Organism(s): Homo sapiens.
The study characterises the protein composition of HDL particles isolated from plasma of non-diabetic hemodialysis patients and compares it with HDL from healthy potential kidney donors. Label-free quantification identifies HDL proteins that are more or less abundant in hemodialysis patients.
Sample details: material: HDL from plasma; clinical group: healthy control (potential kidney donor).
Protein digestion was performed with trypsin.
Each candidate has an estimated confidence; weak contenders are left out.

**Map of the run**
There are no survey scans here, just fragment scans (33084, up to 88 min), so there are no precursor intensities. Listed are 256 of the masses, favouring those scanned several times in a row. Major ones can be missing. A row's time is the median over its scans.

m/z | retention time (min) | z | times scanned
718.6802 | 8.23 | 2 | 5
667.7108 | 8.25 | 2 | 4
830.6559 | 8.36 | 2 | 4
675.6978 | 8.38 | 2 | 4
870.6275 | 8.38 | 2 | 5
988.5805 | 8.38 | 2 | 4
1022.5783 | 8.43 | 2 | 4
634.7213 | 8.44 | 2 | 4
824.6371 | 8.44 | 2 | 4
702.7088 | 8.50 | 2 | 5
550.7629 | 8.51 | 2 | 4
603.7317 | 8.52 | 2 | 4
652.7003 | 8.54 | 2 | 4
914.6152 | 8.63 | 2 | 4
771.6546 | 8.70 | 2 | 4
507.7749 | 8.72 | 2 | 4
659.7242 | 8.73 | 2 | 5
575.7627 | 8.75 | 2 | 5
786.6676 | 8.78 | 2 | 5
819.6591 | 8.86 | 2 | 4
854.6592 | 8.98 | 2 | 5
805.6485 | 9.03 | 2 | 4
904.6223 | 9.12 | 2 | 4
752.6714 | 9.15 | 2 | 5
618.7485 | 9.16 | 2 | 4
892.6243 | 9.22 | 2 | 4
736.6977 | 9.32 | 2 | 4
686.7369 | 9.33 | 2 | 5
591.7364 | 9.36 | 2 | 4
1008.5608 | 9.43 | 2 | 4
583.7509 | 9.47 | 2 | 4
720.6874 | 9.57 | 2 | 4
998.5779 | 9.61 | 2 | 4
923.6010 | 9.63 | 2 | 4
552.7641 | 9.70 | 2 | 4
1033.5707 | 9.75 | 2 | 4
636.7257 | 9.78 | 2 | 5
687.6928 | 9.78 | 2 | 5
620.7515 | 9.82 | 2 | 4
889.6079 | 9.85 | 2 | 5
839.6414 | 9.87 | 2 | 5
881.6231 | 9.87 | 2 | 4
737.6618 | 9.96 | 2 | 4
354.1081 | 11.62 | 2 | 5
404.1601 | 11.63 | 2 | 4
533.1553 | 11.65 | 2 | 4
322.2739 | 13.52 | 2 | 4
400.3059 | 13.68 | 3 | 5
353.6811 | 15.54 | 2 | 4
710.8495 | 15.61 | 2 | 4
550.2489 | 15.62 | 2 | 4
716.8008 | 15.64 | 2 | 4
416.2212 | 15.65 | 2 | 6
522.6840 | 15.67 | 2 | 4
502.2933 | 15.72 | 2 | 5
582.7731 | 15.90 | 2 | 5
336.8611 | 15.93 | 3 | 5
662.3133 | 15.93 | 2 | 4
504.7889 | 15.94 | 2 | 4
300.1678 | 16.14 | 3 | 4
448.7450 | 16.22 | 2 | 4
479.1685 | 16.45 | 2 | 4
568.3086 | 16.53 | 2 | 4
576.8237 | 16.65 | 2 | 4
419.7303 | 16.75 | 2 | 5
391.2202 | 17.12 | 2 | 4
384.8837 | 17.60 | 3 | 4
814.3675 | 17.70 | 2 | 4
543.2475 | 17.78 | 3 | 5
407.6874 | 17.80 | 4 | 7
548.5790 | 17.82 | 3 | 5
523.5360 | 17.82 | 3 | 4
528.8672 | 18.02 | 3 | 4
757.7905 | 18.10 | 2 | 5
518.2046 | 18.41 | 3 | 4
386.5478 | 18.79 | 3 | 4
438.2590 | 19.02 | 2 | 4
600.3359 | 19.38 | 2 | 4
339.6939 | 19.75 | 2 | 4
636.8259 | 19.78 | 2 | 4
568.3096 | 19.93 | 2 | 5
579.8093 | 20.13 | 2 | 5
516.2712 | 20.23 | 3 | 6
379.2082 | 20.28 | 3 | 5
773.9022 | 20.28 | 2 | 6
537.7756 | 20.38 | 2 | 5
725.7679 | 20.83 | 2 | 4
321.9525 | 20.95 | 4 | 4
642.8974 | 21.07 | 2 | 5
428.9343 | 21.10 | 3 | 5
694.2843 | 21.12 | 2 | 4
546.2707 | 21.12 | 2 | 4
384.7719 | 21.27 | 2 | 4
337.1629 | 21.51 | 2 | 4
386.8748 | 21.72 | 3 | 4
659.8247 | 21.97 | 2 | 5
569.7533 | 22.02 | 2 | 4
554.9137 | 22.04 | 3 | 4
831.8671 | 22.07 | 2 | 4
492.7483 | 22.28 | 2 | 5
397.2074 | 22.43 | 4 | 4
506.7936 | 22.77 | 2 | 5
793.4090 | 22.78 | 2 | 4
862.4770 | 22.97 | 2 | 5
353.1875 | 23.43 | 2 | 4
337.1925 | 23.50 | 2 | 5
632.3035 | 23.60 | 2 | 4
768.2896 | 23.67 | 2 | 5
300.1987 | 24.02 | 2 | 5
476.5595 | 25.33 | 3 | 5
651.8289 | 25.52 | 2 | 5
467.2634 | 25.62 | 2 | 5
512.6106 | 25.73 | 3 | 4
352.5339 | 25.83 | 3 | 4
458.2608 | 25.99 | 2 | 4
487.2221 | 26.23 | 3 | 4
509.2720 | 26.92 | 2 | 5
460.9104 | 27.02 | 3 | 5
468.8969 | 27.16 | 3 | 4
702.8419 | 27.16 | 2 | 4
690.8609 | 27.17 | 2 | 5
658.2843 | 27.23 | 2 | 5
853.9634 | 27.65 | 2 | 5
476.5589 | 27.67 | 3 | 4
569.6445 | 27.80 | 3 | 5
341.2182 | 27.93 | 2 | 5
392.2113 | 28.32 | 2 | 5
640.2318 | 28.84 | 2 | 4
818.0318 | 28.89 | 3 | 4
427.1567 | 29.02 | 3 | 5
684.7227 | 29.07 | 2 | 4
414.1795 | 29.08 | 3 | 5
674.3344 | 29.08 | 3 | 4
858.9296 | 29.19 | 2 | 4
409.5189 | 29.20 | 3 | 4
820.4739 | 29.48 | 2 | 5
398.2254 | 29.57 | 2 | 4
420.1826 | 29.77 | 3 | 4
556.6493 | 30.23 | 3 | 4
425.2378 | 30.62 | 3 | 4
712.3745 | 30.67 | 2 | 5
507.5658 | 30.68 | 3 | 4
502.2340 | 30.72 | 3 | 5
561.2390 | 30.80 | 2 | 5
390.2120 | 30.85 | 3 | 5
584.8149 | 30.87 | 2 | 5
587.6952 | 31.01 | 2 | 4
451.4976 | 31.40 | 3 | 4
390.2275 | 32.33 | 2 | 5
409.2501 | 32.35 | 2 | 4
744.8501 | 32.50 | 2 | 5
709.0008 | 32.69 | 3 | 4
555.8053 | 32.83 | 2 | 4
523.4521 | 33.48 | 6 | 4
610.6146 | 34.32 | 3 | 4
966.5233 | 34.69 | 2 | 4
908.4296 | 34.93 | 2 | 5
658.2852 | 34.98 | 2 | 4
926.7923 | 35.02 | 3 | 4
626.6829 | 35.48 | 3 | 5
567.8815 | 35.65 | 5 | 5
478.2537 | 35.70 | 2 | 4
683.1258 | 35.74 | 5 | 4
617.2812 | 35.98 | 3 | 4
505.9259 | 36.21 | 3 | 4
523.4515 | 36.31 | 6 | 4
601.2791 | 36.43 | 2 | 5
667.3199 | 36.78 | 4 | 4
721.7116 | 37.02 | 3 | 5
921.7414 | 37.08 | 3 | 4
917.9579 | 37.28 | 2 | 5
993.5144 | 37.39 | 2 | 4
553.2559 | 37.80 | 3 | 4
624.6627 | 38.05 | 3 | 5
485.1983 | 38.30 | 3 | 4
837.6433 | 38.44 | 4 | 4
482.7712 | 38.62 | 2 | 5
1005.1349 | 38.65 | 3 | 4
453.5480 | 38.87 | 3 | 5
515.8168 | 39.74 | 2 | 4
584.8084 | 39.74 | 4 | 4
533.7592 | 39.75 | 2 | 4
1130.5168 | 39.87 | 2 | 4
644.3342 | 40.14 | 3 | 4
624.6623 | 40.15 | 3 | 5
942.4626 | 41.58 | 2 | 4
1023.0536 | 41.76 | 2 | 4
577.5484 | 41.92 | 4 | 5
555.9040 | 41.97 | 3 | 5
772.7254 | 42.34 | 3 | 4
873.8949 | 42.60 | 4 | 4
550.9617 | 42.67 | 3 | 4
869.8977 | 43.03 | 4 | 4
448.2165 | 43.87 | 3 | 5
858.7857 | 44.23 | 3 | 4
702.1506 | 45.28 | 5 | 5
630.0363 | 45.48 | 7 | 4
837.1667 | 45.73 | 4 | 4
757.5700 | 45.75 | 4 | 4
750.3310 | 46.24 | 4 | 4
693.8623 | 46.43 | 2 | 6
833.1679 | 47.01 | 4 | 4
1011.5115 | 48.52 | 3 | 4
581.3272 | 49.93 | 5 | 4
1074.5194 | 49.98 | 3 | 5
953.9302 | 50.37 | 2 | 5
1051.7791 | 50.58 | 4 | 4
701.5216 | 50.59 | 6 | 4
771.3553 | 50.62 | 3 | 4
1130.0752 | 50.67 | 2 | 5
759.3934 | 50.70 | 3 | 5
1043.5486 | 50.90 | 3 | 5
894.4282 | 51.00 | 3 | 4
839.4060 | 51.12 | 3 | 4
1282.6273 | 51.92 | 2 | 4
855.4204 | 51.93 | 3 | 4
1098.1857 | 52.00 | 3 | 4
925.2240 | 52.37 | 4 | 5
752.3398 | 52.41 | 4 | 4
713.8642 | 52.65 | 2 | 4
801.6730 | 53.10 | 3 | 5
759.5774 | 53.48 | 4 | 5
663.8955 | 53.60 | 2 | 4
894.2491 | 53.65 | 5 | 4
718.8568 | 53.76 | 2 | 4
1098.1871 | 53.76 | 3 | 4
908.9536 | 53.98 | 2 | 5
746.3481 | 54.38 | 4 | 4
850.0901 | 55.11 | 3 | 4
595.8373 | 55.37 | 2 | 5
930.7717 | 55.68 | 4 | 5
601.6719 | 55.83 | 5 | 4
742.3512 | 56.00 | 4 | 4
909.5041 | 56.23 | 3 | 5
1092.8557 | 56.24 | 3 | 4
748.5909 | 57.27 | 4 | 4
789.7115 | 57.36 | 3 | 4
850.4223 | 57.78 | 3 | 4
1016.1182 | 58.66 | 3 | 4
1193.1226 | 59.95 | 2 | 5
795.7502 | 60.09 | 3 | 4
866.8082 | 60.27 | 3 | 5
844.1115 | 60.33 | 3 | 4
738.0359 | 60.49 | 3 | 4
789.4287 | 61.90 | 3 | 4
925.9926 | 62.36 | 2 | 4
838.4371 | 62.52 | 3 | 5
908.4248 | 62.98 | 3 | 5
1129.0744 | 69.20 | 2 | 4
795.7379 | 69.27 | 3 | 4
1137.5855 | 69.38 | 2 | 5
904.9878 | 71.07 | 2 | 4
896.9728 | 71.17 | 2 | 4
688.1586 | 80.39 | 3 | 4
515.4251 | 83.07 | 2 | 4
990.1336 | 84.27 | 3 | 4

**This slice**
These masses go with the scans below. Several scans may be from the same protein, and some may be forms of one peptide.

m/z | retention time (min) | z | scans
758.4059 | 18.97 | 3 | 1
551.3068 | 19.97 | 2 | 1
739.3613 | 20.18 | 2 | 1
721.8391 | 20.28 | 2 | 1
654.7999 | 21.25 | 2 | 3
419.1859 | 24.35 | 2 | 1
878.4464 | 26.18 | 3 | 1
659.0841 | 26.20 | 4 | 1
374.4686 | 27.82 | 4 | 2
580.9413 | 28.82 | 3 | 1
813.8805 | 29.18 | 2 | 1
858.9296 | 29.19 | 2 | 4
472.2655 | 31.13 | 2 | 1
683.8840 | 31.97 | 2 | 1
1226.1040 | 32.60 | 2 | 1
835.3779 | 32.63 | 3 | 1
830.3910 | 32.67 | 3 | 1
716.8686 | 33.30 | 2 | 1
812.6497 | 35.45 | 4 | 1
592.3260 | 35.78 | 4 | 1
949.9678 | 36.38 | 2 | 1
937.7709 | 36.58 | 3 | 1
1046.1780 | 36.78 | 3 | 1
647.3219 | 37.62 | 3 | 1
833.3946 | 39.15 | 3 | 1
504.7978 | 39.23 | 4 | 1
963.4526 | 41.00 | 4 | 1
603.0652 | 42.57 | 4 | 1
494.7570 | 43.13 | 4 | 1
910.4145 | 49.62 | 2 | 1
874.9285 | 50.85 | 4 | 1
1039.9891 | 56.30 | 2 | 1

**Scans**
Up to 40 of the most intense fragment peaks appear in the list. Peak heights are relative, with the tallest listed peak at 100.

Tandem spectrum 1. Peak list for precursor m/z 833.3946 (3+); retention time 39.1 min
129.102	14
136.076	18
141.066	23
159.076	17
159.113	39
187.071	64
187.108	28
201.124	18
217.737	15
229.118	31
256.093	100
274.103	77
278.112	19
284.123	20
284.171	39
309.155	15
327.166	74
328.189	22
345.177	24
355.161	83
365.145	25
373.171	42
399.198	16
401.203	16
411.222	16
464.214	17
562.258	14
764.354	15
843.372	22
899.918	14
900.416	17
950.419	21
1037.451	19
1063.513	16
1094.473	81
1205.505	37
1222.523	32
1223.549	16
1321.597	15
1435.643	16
Proposed peptide: ADSVVDLLSYNVQGSGETTYDHK, probability 99%
Assigned peaks: y1-18 (129.102), immonium Y (136.076), a2 (159.076), internal SV-28 (159.113), b2 (187.071), internal SV (187.108), internal LS (201.124), internal DL (229.118), b3-18 (256.093), b3 (274.103), internal YN (278.112), y2 (284.171), a4 (345.177), b4-18 (355.161), internal SYN (365.145), b4 (373.171), y3 (399.198), internal DSVV (401.203), internal SYNV (464.214), y4 (562.258), y6 (764.354), y15^2 (843.372), y16^2 (899.918), y16^2 iso1 (900.416), y8 (950.419), y9 (1037.451), y10 (1094.473), y11-17 (1205.505), y11 (1222.523), y12 (1321.597), y13 (1435.643)

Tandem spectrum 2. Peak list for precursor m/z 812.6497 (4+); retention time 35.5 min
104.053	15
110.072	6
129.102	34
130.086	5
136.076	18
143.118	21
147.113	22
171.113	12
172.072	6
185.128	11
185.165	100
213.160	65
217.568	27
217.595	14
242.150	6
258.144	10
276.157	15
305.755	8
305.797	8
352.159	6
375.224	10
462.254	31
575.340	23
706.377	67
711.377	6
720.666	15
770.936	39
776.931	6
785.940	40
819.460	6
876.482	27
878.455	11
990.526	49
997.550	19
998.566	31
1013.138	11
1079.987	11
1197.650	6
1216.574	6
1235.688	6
Proposed peptide: VLVDHFGYTKDDKHEQDMVNGIMLSVEK, probability 90%
Assigned peaks: immonium M (104.053), immonium H (110.072), y1-18 (129.102), y1-17 (130.086), immonium Y (136.076), internal GI-28 (143.118), y1 (147.113), internal GI (171.113), internal NG (172.072), a2 (185.165), b2 (213.160), y2-18 (258.144), y2 (276.157), internal VDH (352.159), y3 (375.224), y4 (462.254), y5 (575.340), y6 (706.377), b6 (711.377), y7 (819.460), y8 (876.482), y9 (990.526), b18^2 (1079.987)

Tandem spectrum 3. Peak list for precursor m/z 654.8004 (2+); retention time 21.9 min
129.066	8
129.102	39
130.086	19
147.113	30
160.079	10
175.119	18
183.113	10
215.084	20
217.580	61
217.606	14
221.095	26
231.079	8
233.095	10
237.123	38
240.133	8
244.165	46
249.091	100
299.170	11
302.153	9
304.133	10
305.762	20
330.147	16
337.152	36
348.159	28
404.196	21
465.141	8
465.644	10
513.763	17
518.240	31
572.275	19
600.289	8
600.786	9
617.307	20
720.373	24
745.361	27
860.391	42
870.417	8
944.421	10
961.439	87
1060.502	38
Proposed peptide: M[Oxidation]TVTDQVNC[Carbamidomethyl]PK, probability 99%
Assigned peaks: y1-18 (129.102), y1-17 (130.086), y1 (147.113), a2 (221.095), b2-18 (231.079), y2 (244.165), b2 (249.091), b3-18 (330.147), b3 (348.159), y3 (404.196), y4 (518.240), y10-18^2 (572.275), y5 (617.307), y6 (745.361), y7 (860.391), y8-17 (944.421), y8 (961.439), y9 (1060.502)

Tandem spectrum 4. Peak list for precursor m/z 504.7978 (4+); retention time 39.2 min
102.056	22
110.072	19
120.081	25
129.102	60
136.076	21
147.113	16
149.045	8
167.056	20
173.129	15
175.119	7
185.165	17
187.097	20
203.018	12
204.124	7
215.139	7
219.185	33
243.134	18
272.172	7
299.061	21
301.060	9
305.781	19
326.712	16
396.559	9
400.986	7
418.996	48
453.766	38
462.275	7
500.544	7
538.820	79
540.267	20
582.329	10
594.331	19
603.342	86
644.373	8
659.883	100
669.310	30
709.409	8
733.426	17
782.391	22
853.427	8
Proposed peptide: QKLQTVLEAVHDLLRPR, probability 90%
Assigned peaks: immonium E (102.056), immonium H (110.072), b2-18^2 (120.081), y1 (175.119), internal LE-28 (215.139), internal LE (243.134), y2 (272.172), y7^2 (453.766), precursor-17^4 (500.544), y9^2 (538.820), y10-18^2 (594.331), y10^2 (603.342), y11^2 (659.883), y12^2 (709.409)

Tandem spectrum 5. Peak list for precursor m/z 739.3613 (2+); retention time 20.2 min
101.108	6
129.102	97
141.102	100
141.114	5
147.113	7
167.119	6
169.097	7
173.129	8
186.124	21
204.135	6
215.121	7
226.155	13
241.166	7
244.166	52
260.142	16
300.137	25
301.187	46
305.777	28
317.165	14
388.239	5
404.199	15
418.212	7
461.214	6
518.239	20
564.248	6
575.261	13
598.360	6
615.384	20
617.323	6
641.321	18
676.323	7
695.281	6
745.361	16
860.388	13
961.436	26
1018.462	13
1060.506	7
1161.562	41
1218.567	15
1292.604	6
Against scan 3, the neutral mass is about 169.12 Da heavier. Recurring here: that scan's y1, y2, y3, y4, y6, y7, y8 and y9. Moved by the same mass: scan 3's b2 to 418.212 (b3 here).
Proposed peptide: [Carbamidomethyl]-KMTVTDQVNC[Carbamidomethyl]PK, probability 85%
Assigned peaks: immonium K (101.108), y1-18 (129.102), y1 (147.113), b1 (186.124), y2-18 (226.155), y2 (244.166), b2-17 (300.137), b2 (317.165), y3 (404.199), b3 (418.212), y4 (518.239), y6 (745.361), y7 (860.388), y8 (961.436), y9 (1060.506), y10 (1161.562), y11 (1292.604)

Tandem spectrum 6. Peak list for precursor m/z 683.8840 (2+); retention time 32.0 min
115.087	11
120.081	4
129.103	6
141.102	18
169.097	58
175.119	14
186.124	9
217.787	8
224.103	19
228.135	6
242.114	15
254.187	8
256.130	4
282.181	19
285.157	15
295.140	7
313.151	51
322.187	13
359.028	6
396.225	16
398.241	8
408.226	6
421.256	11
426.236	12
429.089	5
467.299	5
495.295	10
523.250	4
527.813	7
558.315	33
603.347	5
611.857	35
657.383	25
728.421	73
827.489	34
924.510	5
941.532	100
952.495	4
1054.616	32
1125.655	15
Proposed peptide: GSPAINVAVHVFR, probability 99%
Assigned peaks: immonium F (120.081), internal PA-28 (141.102), internal PA (169.097), y1 (175.119), b3-18 (224.103), internal IN (228.135), b3 (242.114), internal SPA (256.130), internal PAI (282.181), a4 (285.157), b4-18 (295.140), b4 (313.151), y2 (322.187), internal PAIN (396.225), a5 (398.241), b5-18 (408.226), y3 (421.256), b5 (426.236), internal PAINV (495.295), b6-17 (523.250), y9^2 (527.813), y4 (558.315), y11-17^2 (603.347), y11^2 (611.857), y5 (657.383), y6 (728.421), y7 (827.489), y8-17 (924.510), y8 (941.532), y9 (1054.616), y10 (1125.655)

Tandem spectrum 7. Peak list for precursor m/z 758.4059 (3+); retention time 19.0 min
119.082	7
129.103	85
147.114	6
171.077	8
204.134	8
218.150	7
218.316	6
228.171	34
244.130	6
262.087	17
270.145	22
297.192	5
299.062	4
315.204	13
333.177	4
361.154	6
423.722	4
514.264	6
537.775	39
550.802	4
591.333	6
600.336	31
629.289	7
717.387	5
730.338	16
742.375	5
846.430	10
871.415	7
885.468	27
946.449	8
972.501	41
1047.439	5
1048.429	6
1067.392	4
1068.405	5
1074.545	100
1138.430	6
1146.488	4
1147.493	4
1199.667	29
Proposed peptide: no reliable match

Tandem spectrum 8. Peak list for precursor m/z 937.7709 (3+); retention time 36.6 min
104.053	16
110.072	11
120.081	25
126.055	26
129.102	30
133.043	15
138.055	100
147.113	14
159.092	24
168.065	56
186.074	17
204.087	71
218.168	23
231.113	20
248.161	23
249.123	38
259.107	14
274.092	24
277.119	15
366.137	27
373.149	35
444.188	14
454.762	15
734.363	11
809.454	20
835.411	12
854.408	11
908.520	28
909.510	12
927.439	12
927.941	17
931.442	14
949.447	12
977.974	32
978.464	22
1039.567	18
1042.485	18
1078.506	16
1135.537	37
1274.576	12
Proposed peptide: VAWHYDEEKIEFEWNTGTNVDTK, probability 90%
Assigned peaks: immonium H (110.072), immonium F (120.081), y1-18 (129.102), y1 (147.113), immonium W (159.092), y2 (248.161), y7 (734.363), y8 (835.411), y9-18 (931.442), y9 (949.447), y10 (1135.537)

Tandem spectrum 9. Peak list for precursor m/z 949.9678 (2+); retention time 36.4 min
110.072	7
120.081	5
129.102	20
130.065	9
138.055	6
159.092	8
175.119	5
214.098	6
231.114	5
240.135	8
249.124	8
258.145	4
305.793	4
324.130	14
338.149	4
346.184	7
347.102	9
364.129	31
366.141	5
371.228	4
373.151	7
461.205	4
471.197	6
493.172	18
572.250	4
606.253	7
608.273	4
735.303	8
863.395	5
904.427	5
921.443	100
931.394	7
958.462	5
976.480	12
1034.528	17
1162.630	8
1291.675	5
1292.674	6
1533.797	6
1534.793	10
Proposed peptide: W[Oxidation]YEIEKIPTTFENGR, probability 75%
Assigned peaks: immonium F (120.081), immonium W (159.092), y1 (175.119), internal TF-18 (231.114), internal EK-18 (240.135), internal TF (249.124), internal EK (258.145), a2 (338.149), y3 (346.184), b2 (366.141), internal IEK (371.228), b4 (608.273), y8-17 (904.427), y8 (921.443), y9 (1034.528), y10 (1162.630), y11 (1291.675), y11 iso1 (1292.674), y13 (1533.797), y13 iso1 (1534.793)

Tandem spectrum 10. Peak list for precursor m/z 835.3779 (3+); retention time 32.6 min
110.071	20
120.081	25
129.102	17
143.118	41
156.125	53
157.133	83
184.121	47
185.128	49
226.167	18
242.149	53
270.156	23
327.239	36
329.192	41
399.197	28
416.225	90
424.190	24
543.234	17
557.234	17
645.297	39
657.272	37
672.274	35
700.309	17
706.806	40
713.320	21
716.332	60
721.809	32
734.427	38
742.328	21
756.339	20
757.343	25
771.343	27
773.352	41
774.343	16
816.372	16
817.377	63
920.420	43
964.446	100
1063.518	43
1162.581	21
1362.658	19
Proposed peptide: ALGISPFHEHAEVVFTANDSGPR and an iron(III) ion in place of three protons (+52.911 Da), position not fixed by the fragments, probability 90%
Assigned peaks: immonium H (110.071), immonium F (120.081), a2 (157.133), b2 (185.128), b3 (242.149), y3 (329.192), y4-17 (399.197), y4 (416.225), y6 (645.297), y7 (716.332), y8 (817.377), y9 (964.446), y10 (1063.518), y11 (1162.581), y13 (1362.658)

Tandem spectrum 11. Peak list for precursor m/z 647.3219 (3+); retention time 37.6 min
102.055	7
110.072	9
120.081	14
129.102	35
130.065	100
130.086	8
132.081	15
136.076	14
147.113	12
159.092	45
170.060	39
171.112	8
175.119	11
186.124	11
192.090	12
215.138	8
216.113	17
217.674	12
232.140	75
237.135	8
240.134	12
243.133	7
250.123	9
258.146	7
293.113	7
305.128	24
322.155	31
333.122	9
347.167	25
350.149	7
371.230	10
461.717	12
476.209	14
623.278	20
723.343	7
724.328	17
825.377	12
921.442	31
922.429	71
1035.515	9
Proposed peptide: WYEIEK[Carbamidomethyl]IPTTFENGR, probability 15%; else WYE[Carbamidomethyl]IEKIPTTFENGR, probability 10%; else WYEIE[Carbamidomethyl]KIPTTFENGR, probability 10%
The fragments leave the site open.
Assigned peaks (first sequence): immonium E (102.055), immonium F (120.081), immonium Y (136.076), immonium W (159.092), y1 (175.119), y2 (232.140), a2 (322.155), b2 (350.149), y6 (723.343), y8 (921.442)

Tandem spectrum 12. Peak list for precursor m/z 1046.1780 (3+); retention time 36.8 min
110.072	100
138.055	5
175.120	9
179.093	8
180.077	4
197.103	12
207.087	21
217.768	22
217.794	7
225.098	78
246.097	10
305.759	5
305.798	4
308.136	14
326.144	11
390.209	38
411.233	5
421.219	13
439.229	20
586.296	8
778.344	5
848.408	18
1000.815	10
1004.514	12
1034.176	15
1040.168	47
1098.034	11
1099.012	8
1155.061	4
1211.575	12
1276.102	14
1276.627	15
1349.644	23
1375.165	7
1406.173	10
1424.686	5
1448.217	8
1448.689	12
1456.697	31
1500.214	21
Proposed peptide: HSTIFENLANKADRDQYELLC[Carbamidomethyl]LDNTR, probability 99%
Assigned peaks: immonium H (110.072), y1 (175.120), a2 (197.103), b2-18 (207.087), b2 (225.098), b3-18 (308.136), b3 (326.144), y3 (390.209), a4 (411.233), b4-18 (421.219), b4 (439.229), b5 (586.296), y6 (778.344), y13^2 (848.408), y8 (1004.514), precursor-18^3 (1040.168), y18^2 (1098.034), y20^2 (1211.575), y21^2 (1276.102), y22^2 (1349.644), y23^2 (1406.173), y11 (1424.686), y24-17^2 (1448.217), y24^2 (1456.697), y25^2 (1500.214)

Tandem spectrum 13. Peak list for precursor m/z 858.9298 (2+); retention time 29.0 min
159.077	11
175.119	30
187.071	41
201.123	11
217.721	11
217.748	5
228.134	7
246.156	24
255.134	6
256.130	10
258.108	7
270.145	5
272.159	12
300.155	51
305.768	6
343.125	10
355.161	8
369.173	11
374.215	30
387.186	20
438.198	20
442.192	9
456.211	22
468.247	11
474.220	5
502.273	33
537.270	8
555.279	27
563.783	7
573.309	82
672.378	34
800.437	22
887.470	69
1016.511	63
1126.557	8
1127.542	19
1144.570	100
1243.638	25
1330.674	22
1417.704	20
Proposed peptide: DALSSVQESQVAQQAR, probability 99%
Assigned peaks: a2 (159.077), y1 (175.119), b2 (187.071), internal LS (201.123), internal VQ (228.134), y2 (246.156), internal QE (258.108), a3 (272.159), b3 (300.155), b4-18 (369.173), y3 (374.215), b4 (387.186), b5-18 (456.211), b5 (474.220), y4 (502.273), b6-18 (555.279), y10-18^2 (563.783), y5 (573.309), y6 (672.378), y7 (800.437), y8 (887.470), y9 (1016.511), y11 (1243.638), y12 (1330.674), y13 (1417.704)

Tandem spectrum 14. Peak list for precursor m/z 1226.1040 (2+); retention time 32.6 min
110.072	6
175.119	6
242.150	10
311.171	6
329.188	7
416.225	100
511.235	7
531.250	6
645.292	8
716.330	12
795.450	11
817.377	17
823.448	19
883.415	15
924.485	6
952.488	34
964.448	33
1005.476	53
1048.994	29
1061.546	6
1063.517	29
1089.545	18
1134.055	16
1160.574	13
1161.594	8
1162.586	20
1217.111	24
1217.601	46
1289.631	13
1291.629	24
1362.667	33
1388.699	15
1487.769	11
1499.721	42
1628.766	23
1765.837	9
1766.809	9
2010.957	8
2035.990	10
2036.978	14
Relative to scan 10, the neutral mass is about 52.92 Da lighter. The peaks in common include that scan's y4, y6, y7, y8, y9, y10, y11 and y13.
Proposed peptide: ALGISPFHEHAEVVFTANDSGPR, probability 99%
Assigned peaks: immonium H (110.072), y1 (175.119), b3 (242.150), y4 (416.225), y5 (531.250), y6 (645.292), y7 (716.330), a8 (795.450), y8 (817.377), b8 (823.448), y16^2 (883.415), b9 (952.488), y9 (964.448), y18^2 (1005.476), y19^2 (1048.994), a10 (1061.546), y10 (1063.517), b10 (1089.545), y21^2 (1134.055), b11 (1160.574), y11 (1162.586), precursor-18^2 (1217.111), precursor-17^2 (1217.601), b12 (1289.631), y12 (1291.629), y13 (1362.667), b13 (1388.699), b14 (1487.769), y14 (1499.721), y15 (1628.766), y16 (1765.837), b19 (2035.990), b19 iso1 (2036.978)

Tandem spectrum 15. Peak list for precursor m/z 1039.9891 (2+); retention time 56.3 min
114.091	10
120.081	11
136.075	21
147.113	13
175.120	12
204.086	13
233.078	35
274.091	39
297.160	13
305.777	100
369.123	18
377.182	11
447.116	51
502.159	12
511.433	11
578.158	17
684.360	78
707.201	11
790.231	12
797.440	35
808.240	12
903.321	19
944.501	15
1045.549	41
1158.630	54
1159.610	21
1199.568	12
Proposed peptide: C[Pyro-carbamidomethyl]TSDMETILTFIPQFHR, probability 70%
Assigned peaks: immonium F (120.081), y1 (175.120), b4 (447.116), b5 (578.158), y5 (684.360), b6 (707.201), b7-18 (790.231), y6 (797.440), b7 (808.240), b8-18 (903.321), y7 (944.501), y8 (1045.549), y9 (1158.630)

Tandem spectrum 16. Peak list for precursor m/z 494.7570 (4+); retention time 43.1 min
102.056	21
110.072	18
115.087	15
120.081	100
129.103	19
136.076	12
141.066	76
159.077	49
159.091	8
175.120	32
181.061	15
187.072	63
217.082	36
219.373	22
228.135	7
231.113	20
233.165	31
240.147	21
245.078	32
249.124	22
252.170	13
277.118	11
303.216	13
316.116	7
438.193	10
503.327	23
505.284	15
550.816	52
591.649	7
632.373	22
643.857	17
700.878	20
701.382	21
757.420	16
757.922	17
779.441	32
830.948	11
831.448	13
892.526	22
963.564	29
Proposed peptide: ADEFLNWHALFESIKR, probability 99%
Assigned peaks: immonium E (102.056), immonium H (110.072), immonium F (120.081), a2 (159.077), immonium W (159.091), y1 (175.120), b2 (187.072), internal ES (217.082), internal LN (228.135), internal DE (245.078), internal EF-28 (249.124), y4^2 (252.170), internal EF (277.118), y2 (303.216), b3 (316.116), y4 (503.327), y12^3 (505.284), y9^2 (550.816), y5 (632.373), y10^2 (643.857), y11^2 (700.878), y11^2 iso1 (701.382), y12^2 (757.420), y12^2 iso1 (757.922), y6 (779.441), y13^2 (830.948), y13^2 iso1 (831.448), y7 (892.526), y8 (963.564)

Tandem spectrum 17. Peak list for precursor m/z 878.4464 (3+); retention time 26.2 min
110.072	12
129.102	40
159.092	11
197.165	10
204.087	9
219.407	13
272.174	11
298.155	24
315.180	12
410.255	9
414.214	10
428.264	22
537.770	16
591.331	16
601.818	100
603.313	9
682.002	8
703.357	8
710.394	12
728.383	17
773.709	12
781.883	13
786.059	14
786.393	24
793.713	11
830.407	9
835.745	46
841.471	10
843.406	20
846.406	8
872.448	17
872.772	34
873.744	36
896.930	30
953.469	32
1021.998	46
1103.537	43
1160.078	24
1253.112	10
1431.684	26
Proposed peptide: KWIYHLTEGSTDLRTEGRPDMK, probability 90%
Assigned peaks: immonium H (110.072), y1-18 (129.102), immonium W (159.092), b2-17 (298.155), b2 (315.180), b3-18 (410.255), internal IYH (414.214), b3 (428.264), b4 (591.331), y10^2 (601.818), y6 (703.357), b5 (728.383), y14^2 (781.883), y21^3 (835.745), b6 (841.471), y15^2 (846.406), precursor-18^3 (872.448), precursor-17^3 (872.772), y16^2 (896.930), y17^2 (953.469), y18^2 (1021.998), y19^2 (1103.537), y20^2 (1160.078), y21^2 (1253.112), b12 (1431.684)

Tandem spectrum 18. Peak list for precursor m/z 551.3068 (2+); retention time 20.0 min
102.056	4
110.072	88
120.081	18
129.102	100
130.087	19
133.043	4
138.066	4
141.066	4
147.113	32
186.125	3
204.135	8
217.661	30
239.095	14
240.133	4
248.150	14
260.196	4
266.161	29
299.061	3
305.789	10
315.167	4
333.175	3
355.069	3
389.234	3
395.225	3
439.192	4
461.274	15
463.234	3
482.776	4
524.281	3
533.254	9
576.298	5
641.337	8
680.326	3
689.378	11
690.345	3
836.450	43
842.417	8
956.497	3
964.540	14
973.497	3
Proposed peptide: HKFLDSNIK, probability 99%
Assigned peaks: immonium H (110.072), immonium F (120.081), y1-18 (129.102), y1-17 (130.087), y1 (147.113), b2-18 (248.150), y2 (260.196), b2 (266.161), internal SNI (315.167), b3-18 (395.225), y4 (461.274), y8^2 (482.776), y5 (576.298), b5 (641.337), y6 (689.378), y7 (836.450), b7 (842.417), y8 (964.540)

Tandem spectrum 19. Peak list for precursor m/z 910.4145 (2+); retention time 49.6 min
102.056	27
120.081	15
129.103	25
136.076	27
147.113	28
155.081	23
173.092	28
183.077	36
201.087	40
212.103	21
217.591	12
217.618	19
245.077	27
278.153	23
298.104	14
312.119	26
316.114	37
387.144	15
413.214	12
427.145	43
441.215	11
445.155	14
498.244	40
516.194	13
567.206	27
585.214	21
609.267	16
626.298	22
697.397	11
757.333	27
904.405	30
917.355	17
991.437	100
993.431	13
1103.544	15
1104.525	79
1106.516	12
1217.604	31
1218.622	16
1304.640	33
Proposed peptide: EAEDASLLSFMQGYMK, probability 99%
Assigned peaks: a1 (102.056), immonium F (120.081), y1-18 (129.103), immonium Y (136.076), y1 (147.113), a2 (173.092), b2-18 (183.077), b2 (201.087), internal ED (245.077), y2 (278.153), internal AED-18 (298.104), b3-18 (312.119), internal AED (316.114), b4-18 (427.145), y3 (441.215), b4 (445.155), y4 (498.244), b5 (516.194), b6-18 (585.214), y5-17 (609.267), y5 (626.298), y6 (757.333), y7 (904.405), y8 (991.437), y9 (1104.525), y10 (1217.604), y11 (1304.640)

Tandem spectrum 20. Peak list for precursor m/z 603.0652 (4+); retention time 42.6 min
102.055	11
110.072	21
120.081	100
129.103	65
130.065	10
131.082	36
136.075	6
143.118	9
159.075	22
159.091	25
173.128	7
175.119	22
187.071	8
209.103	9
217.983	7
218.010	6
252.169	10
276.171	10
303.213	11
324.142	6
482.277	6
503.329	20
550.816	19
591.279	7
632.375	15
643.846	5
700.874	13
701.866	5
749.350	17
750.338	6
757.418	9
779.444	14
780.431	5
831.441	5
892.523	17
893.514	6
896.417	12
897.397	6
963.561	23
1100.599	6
Compared with scan 16, this peptide measures about 433.23 Da heavier. The peaks in common include that scan's y5, y6, y7, y8, y9^2, y10^2, y11^2 and y12^2. Moved by the same mass: scan 16's b3 to 749.350 (b7 here).
Proposed peptide: SAFKADEFLNWHALFESIKR, probability 99%
Assigned peaks: immonium E (102.055), immonium H (110.072), immonium F (120.081), a2 (131.082), b2 (159.075), immonium W (159.091), y1 (175.119), internal AD (187.071), internal HA (209.103), y4^2 (252.169), internal FK (276.171), y2 (303.213), internal WH (324.142), y8^2 (482.277), y4 (503.329), y9^2 (550.816), y5 (632.375), y10^2 (643.846), y11^2 (700.874), b7 (749.350), y12^2 (757.418), y6 (779.444), y7 (892.523), b8 (896.417), y8 (963.561), y9 (1100.599)

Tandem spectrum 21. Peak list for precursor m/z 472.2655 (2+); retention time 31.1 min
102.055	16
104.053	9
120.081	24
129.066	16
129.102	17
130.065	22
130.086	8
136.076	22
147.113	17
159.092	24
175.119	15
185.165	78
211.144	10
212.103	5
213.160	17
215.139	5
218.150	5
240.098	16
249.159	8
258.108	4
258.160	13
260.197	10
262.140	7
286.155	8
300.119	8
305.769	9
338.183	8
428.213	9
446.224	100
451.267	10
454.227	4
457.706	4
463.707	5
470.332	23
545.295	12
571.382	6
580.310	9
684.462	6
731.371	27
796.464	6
Proposed peptide: LVWVPSDK, probability 99%
Assigned peaks: y1-18 (129.102), y1-17 (130.086), y1 (147.113), immonium W (159.092), a2 (185.165), b2 (213.160), internal VW-28 (258.160), y2 (262.140), internal VW (286.155), internal PSD (300.119), y4-18 (428.213), y4 (446.224), y5 (545.295), y6 (731.371)

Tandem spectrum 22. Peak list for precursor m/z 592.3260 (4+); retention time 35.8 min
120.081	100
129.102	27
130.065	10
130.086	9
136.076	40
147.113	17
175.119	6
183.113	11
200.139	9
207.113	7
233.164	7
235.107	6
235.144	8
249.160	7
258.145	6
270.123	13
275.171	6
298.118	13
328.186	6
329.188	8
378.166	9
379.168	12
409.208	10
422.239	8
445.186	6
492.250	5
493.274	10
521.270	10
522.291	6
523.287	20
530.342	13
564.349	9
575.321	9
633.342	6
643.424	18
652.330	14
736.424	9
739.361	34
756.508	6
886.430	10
Proposed peptide: QVFLYPEKDEPTYILNIKR, probability 60%
Assigned peaks: immonium F (120.081), immonium Y (136.076), y1 (175.119), a2 (200.139), y4 (530.342), b5-18 (633.342), y5 (643.424), y12-18^2 (736.424), y6 (756.508)

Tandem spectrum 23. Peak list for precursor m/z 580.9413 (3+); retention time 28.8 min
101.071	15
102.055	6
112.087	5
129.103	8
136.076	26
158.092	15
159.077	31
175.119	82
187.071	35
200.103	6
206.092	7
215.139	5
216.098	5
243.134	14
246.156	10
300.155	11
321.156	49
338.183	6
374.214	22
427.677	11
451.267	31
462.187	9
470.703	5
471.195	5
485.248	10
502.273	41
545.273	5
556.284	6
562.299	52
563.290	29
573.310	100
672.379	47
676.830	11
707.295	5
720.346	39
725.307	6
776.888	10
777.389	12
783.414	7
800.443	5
Against scan 13, the neutral mass is about 23.96 Da heavier. Recurring here: scan 13's b3, y1, y2, y3, y4, y5, y6 and y7.
Proposed peptide: DALSSVQESQVAQQAR with an aluminium ion in place of three protons (+23.958 Da); the site is not settled, probability 90%
Assigned peaks: immonium Q (101.071), immonium R-17 (112.087), y1-17 (158.092), a2 (159.077), y1 (175.119), b2 (187.071), internal AQ (200.103), internal SQ (216.098), y2 (246.156), b3 (300.155), y3 (374.214), y4-17 (485.248), y4 (502.273), y5-17 (556.284), y5 (573.310), y6 (672.379), y7-17 (783.414), y7 (800.443)

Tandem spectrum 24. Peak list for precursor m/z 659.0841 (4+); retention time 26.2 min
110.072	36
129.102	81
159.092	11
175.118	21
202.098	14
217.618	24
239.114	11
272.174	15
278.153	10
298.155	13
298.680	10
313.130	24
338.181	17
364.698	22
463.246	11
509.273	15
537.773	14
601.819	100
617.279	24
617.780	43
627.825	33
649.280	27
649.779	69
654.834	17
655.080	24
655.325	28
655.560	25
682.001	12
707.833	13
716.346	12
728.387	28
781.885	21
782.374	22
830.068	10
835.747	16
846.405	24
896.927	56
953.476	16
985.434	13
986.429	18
Same neutral mass as scan 17, in a different charge state and at about the same time. The peaks in common include scan 17's b5, y10^2, y14^2, y15^2, y16^2, y17^2 and y21^3.
Proposed peptide: KWIYHLTEGSTDLRTEGRPDMK, probability 90%
Assigned peaks: immonium H (110.072), y1-18 (129.102), immonium W (159.092), y2 (278.153), b2-17 (298.155), b5^2 (364.698), b7-17^2 (463.246), y10^2 (601.819), precursor-17^4 (654.834), precursor-17^4 iso1 (655.080), precursor-17^4 iso2 (655.325), b12-17^2 (707.833), b12^2 (716.346), b5 (728.387), y14^2 (781.885), y21^3 (835.747), y15^2 (846.405), y16^2 (896.927), y17^2 (953.476)

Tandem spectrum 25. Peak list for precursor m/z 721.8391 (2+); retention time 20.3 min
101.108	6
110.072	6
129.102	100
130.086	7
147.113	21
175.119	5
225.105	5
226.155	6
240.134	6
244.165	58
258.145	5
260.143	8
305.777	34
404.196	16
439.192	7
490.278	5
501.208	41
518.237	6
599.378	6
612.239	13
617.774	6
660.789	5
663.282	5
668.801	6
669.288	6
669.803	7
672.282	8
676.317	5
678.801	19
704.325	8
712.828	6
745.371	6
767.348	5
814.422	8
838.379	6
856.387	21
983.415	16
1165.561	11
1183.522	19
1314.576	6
Against scan 5, this peptide measures about 35.04 Da lighter. Recurring here: scan 5's y1, y2, y3, y4 and y6.
Proposed peptide: KMTVTDQVNC[Carbamidomethyl]PK + a sodium ion in place of a proton (+21.982 Da) (site open), probability 90%
Assigned peaks: a1 (101.108), y1-18 (129.102), y1-17 (130.086), y1 (147.113), y2-18 (226.155), y2 (244.165), b2 (260.143), y3 (404.196), y4-17 (501.208), y4 (518.237), precursor-18^2 (712.828), y6 (745.371), y8 (983.415), y10 (1183.522), y11 (1314.576)

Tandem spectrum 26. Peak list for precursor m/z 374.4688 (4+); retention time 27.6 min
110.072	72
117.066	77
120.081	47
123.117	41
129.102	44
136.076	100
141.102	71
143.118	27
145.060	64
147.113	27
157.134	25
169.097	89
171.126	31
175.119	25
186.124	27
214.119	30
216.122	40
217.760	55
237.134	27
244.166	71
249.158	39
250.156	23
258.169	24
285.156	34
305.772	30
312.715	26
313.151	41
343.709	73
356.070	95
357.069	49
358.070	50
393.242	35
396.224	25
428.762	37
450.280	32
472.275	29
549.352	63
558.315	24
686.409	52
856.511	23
Relative to scan 6, the neutral mass is about 128.09 Da heavier. Shared peaks include scan 6's b4. Shifted by that mass: scan 6's y2 to 450.280 (y3 here), y3 to 549.352 (y4 here), y4 to 686.409 (y5 here), y6 to 856.511 (y7 here).
Proposed peptide: GSPAINVAVHVFRK, probability 99%
Assigned peaks: immonium H (110.072), a2 (117.066), immonium F (120.081), y1-18 (129.102), b2 (145.060), y1 (147.113), a3 (214.119), a4 (285.156), b4 (313.151), y5^2 (343.709), y6^2 (393.242), internal PAIN (396.224), y7^2 (428.762), y3 (450.280), y4 (549.352), y5 (686.409), y7 (856.511)

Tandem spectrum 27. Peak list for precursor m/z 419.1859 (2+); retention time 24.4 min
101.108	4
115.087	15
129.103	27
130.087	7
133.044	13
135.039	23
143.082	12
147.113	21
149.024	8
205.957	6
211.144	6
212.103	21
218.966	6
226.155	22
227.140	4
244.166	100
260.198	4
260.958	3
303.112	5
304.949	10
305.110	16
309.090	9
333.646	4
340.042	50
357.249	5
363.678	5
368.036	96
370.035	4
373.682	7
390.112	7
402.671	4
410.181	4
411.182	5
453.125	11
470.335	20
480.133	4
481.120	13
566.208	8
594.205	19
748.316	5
Proposed peptide: AQDLPLK with an iron(III) ion in place of three protons (+52.911 Da); the site is not settled, probability 90%
Assigned peaks: immonium K (101.108), y1-18 (129.103), y1-17 (130.087), y1 (147.113), y2 (260.198), a3 (340.042), y3 (357.249), b3 (368.036), precursor-18^2 (410.181), y4 (470.335), b4 (481.120), y6-18 (748.316)

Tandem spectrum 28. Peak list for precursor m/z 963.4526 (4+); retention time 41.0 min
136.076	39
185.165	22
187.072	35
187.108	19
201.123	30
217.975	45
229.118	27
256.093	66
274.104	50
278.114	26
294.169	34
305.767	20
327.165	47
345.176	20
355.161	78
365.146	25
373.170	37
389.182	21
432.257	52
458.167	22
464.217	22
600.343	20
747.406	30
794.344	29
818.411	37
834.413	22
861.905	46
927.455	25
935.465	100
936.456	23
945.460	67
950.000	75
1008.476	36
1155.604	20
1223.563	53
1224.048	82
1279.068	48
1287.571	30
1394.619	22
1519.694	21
Proposed peptide: ADSVVDLLSYNVQGSGETTYDHKNTFTLSC[Carbamidomethyl]DGSLR selected as M+1, probability 65%; else ADSVVDLLSYN[Deamidated]VQGSGETTYDHKNTFTLSC[Carbamidomethyl]DGSLR, probability 10%; else ADSVVDLLSYNVQGSGETTYDHKN[Deamidated]TFTLSC[Carbamidomethyl]DGSLR, probability 5%
Assigned peaks (first sequence): immonium Y (136.076), b2 (187.072), internal SV (187.108), internal LS (201.123), internal DL (229.118), b3-18 (256.093), b3 (274.104), internal YN (278.114), a4 (345.176), b4-18 (355.161), internal SYN (365.146), b4 (373.170), y4 (432.257), internal SYNV (464.217), y7 (794.344), y14^2 (818.411), y9 (1008.476), y22^2 (1223.563), y23-17^2 (1279.068), y23^2 (1287.571), b28-18^2 (1519.694)

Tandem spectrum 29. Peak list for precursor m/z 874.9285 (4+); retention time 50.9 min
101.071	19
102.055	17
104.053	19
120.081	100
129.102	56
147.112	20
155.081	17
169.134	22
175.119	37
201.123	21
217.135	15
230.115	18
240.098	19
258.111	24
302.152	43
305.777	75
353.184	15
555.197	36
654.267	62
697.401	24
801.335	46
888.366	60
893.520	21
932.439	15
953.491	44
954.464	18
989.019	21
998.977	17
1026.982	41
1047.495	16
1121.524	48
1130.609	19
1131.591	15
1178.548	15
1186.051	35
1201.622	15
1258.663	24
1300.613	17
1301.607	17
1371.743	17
Proposed peptide: HDGNMVFSPFGMSLAMTGLMLGATGPTETQIKR selected as M+1, probability 90%
Assigned peaks: immonium Q (101.071), immonium E (102.055), immonium M (104.053), immonium F (120.081), y1 (175.119), internal GAT (230.115), internal GLM (302.152), b5 (555.197), b6 (654.267), b7 (801.335), b8 (888.366), y10 (1130.609), y12 (1258.663), y13 (1371.743)

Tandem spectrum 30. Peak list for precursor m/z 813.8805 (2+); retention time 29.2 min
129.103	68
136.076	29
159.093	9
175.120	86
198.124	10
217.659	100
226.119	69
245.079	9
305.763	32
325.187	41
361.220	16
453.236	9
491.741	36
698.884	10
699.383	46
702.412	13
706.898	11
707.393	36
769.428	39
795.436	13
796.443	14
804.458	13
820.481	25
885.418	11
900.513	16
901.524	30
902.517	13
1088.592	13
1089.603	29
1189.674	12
Proposed peptide: unassigned

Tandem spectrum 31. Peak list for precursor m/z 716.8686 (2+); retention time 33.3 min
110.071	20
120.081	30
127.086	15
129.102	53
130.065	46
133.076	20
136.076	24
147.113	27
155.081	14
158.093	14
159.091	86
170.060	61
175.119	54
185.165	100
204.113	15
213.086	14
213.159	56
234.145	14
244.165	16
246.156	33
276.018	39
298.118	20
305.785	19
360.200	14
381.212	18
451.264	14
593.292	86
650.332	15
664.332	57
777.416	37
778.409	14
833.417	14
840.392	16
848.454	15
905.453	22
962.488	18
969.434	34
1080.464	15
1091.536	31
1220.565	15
Proposed peptide: LVEENALAPDFSK, probability 99%
Assigned peaks: immonium F (120.081), y1-18 (129.102), y1 (147.113), a2 (185.165), internal PD (213.086), b2 (213.159), y2 (234.145), y3 (381.212), y5 (593.292), y6 (664.332), y7 (777.416), y8 (848.454), y9 (962.488), y10 (1091.536), y11 (1220.565)

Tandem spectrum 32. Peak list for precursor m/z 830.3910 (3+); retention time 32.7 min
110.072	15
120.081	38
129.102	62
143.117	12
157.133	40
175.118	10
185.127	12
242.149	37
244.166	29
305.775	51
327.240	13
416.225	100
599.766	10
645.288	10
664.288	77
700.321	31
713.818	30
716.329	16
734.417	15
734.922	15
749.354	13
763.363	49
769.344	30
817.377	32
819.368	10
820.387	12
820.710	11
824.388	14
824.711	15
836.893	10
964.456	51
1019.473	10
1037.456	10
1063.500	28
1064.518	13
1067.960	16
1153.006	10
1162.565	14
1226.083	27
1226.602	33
Against scan 14, this peptide measures about 37.96 Da heavier. Recurring here: scan 14's y1, y4, y6, y7, y8, y9, y10 and y11. Moved by the same mass, divided by the ion's charge: scan 14's y19^2 to 1067.960.
Proposed peptide: ALGISPFHEHAEVVFTANDSGPR plus a potassium ion in place of a proton (+37.956 Da), site not determined, probability 90%
Assigned peaks: immonium H (110.072), immonium F (120.081), a2 (157.133), y1 (175.118), b2 (185.127), b3 (242.149), y4 (416.225), y6 (645.288), b12^2 (664.288), b13^2 (713.818), y7 (716.329), b14^2 (763.363), y14^2 (769.344), y8 (817.377), precursor-18^3 (824.388), precursor-17^3 (824.711), b15^2 (836.893), y9 (964.456), b19^2 (1037.456), y10 (1063.500), y19^2 (1067.960), y21^2 (1153.006), y11 (1162.565)

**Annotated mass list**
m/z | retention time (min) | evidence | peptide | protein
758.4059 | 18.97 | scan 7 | not assigned | -
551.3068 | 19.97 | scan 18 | HKFLDSNIK | APOB
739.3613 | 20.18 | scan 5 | [Carbamidomethyl]-KMTVTDQVNC[Carbamidomethyl]PK | APOD
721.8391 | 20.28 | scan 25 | KMTVTDQVNC[Carbamidomethyl]PK, carrying a sodium ion in place of a proton (+21.982 Da) at an undetermined site | APOD
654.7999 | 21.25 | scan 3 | M[Oxidation]TVTDQVNC[Carbamidomethyl]PK | APOD
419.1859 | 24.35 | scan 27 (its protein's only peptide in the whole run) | AQDLPLK with an iron(III) ion in place of three protons (+52.911 Da) (unlocalised) | ESYT1 (rests on one peptide)
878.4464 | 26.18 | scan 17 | KWIYHLTEGSTDLRTEGRPDMK | APOM
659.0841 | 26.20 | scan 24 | KWIYHLTEGSTDLRTEGRPDMK | APOM
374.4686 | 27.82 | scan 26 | GSPAINVAVHVFRK | TTR
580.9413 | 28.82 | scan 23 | DALSSVQESQVAQQAR, carrying an aluminium ion in place of three protons (+23.958 Da) at an undetermined site | APOC3
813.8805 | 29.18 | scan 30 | not assigned | -
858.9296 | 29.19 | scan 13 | DALSSVQESQVAQQAR | APOC3
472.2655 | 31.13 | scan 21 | LVWVPSDK | MYH9
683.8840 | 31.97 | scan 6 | GSPAINVAVHVFR | TTR
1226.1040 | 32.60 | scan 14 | ALGISPFHEHAEVVFTANDSGPR | TTR
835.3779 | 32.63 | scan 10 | ALGISPFHEHAEVVFTANDSGPR and an iron(III) ion in place of three protons (+52.911 Da), position not fixed by the fragments | TTR
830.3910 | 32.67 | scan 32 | ALGISPFHEHAEVVFTANDSGPR plus a potassium ion in place of a proton (+37.956 Da), site not determined | TTR
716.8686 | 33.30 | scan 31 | LVEENALAPDFSK | MMRN1
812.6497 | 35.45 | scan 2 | VLVDHFGYTKDDKHEQDMVNGIMLSVEK | APOB
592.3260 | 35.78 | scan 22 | QVFLYPEKDEPTYILNIKR (uncertain) | APOB, if the peptide is right
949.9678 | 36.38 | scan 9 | W[Oxidation]YEIEKIPTTFENGR (uncertain) | APOD, if the peptide is right
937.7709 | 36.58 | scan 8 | VAWHYDEEKIEFEWNTGTNVDTK | APOB
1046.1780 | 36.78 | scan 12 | HSTIFENLANKADRDQYELLC[Carbamidomethyl]LDNTR | TF
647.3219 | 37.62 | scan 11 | WYEIEK[Carbamidomethyl]IPTTFENGR (only a guess) | APOD, if the peptide is right
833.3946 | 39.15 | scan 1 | ADSVVDLLSYNVQGSGETTYDHK | APOB
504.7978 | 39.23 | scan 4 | QKLQTVLEAVHDLLRPR | PARVB
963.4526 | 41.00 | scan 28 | ADSVVDLLSYNVQGSGETTYDHKNTFTLSC[Carbamidomethyl]DGSLR selected as M+1 (modification uncertain) | APOB
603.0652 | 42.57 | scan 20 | SAFKADEFLNWHALFESIKR | KRTDAP (or a close relative)
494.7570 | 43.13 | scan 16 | ADEFLNWHALFESIKR | KRTDAP (or a close relative)
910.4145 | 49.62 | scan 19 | EAEDASLLSFMQGYMK | APOC3
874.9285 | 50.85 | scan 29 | HDGNMVFSPFGMSLAMTGLMLGATGPTETQIKR selected as M+1 | SERPINA10
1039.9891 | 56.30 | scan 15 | C[Pyro-carbamidomethyl]TSDMETILTFIPQFHR (uncertain) | MMRN1, if the peptide is right

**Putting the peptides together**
- Scans 1, 2, 8, 18 and 28: 5 peptides of Apolipoprotein B-100 (APOB, P04114). These scans cover residues 733-760, 1165-1187 and 1393-1436 of its 4563 residues. Scan 22 may belong here too.
- Scans 3, 5 and 25: 2 peptides of Apolipoprotein D (APOD, P05090). These scans cover residues 176-187 of its 189 residues. Scans 9 and 11 may belong here too.
- Scans 6, 10, 14, 26 and 32: 3 peptides of Transthyretin (TTR, P02766). These scans cover residues 42-55 and 101-123 of its 147 residues.
- Scans 13, 19 and 23: 2 peptides of Apolipoprotein C-III (APOC3, P02656). These scans cover residues 22-37 and 45-60 of its 99 residues.
- Scans 16 and 20: 2 peptides of Keratinocyte differentiation-associated protein (KRTDAP, P60985). These scans cover residues 56-75 of its 99 residues.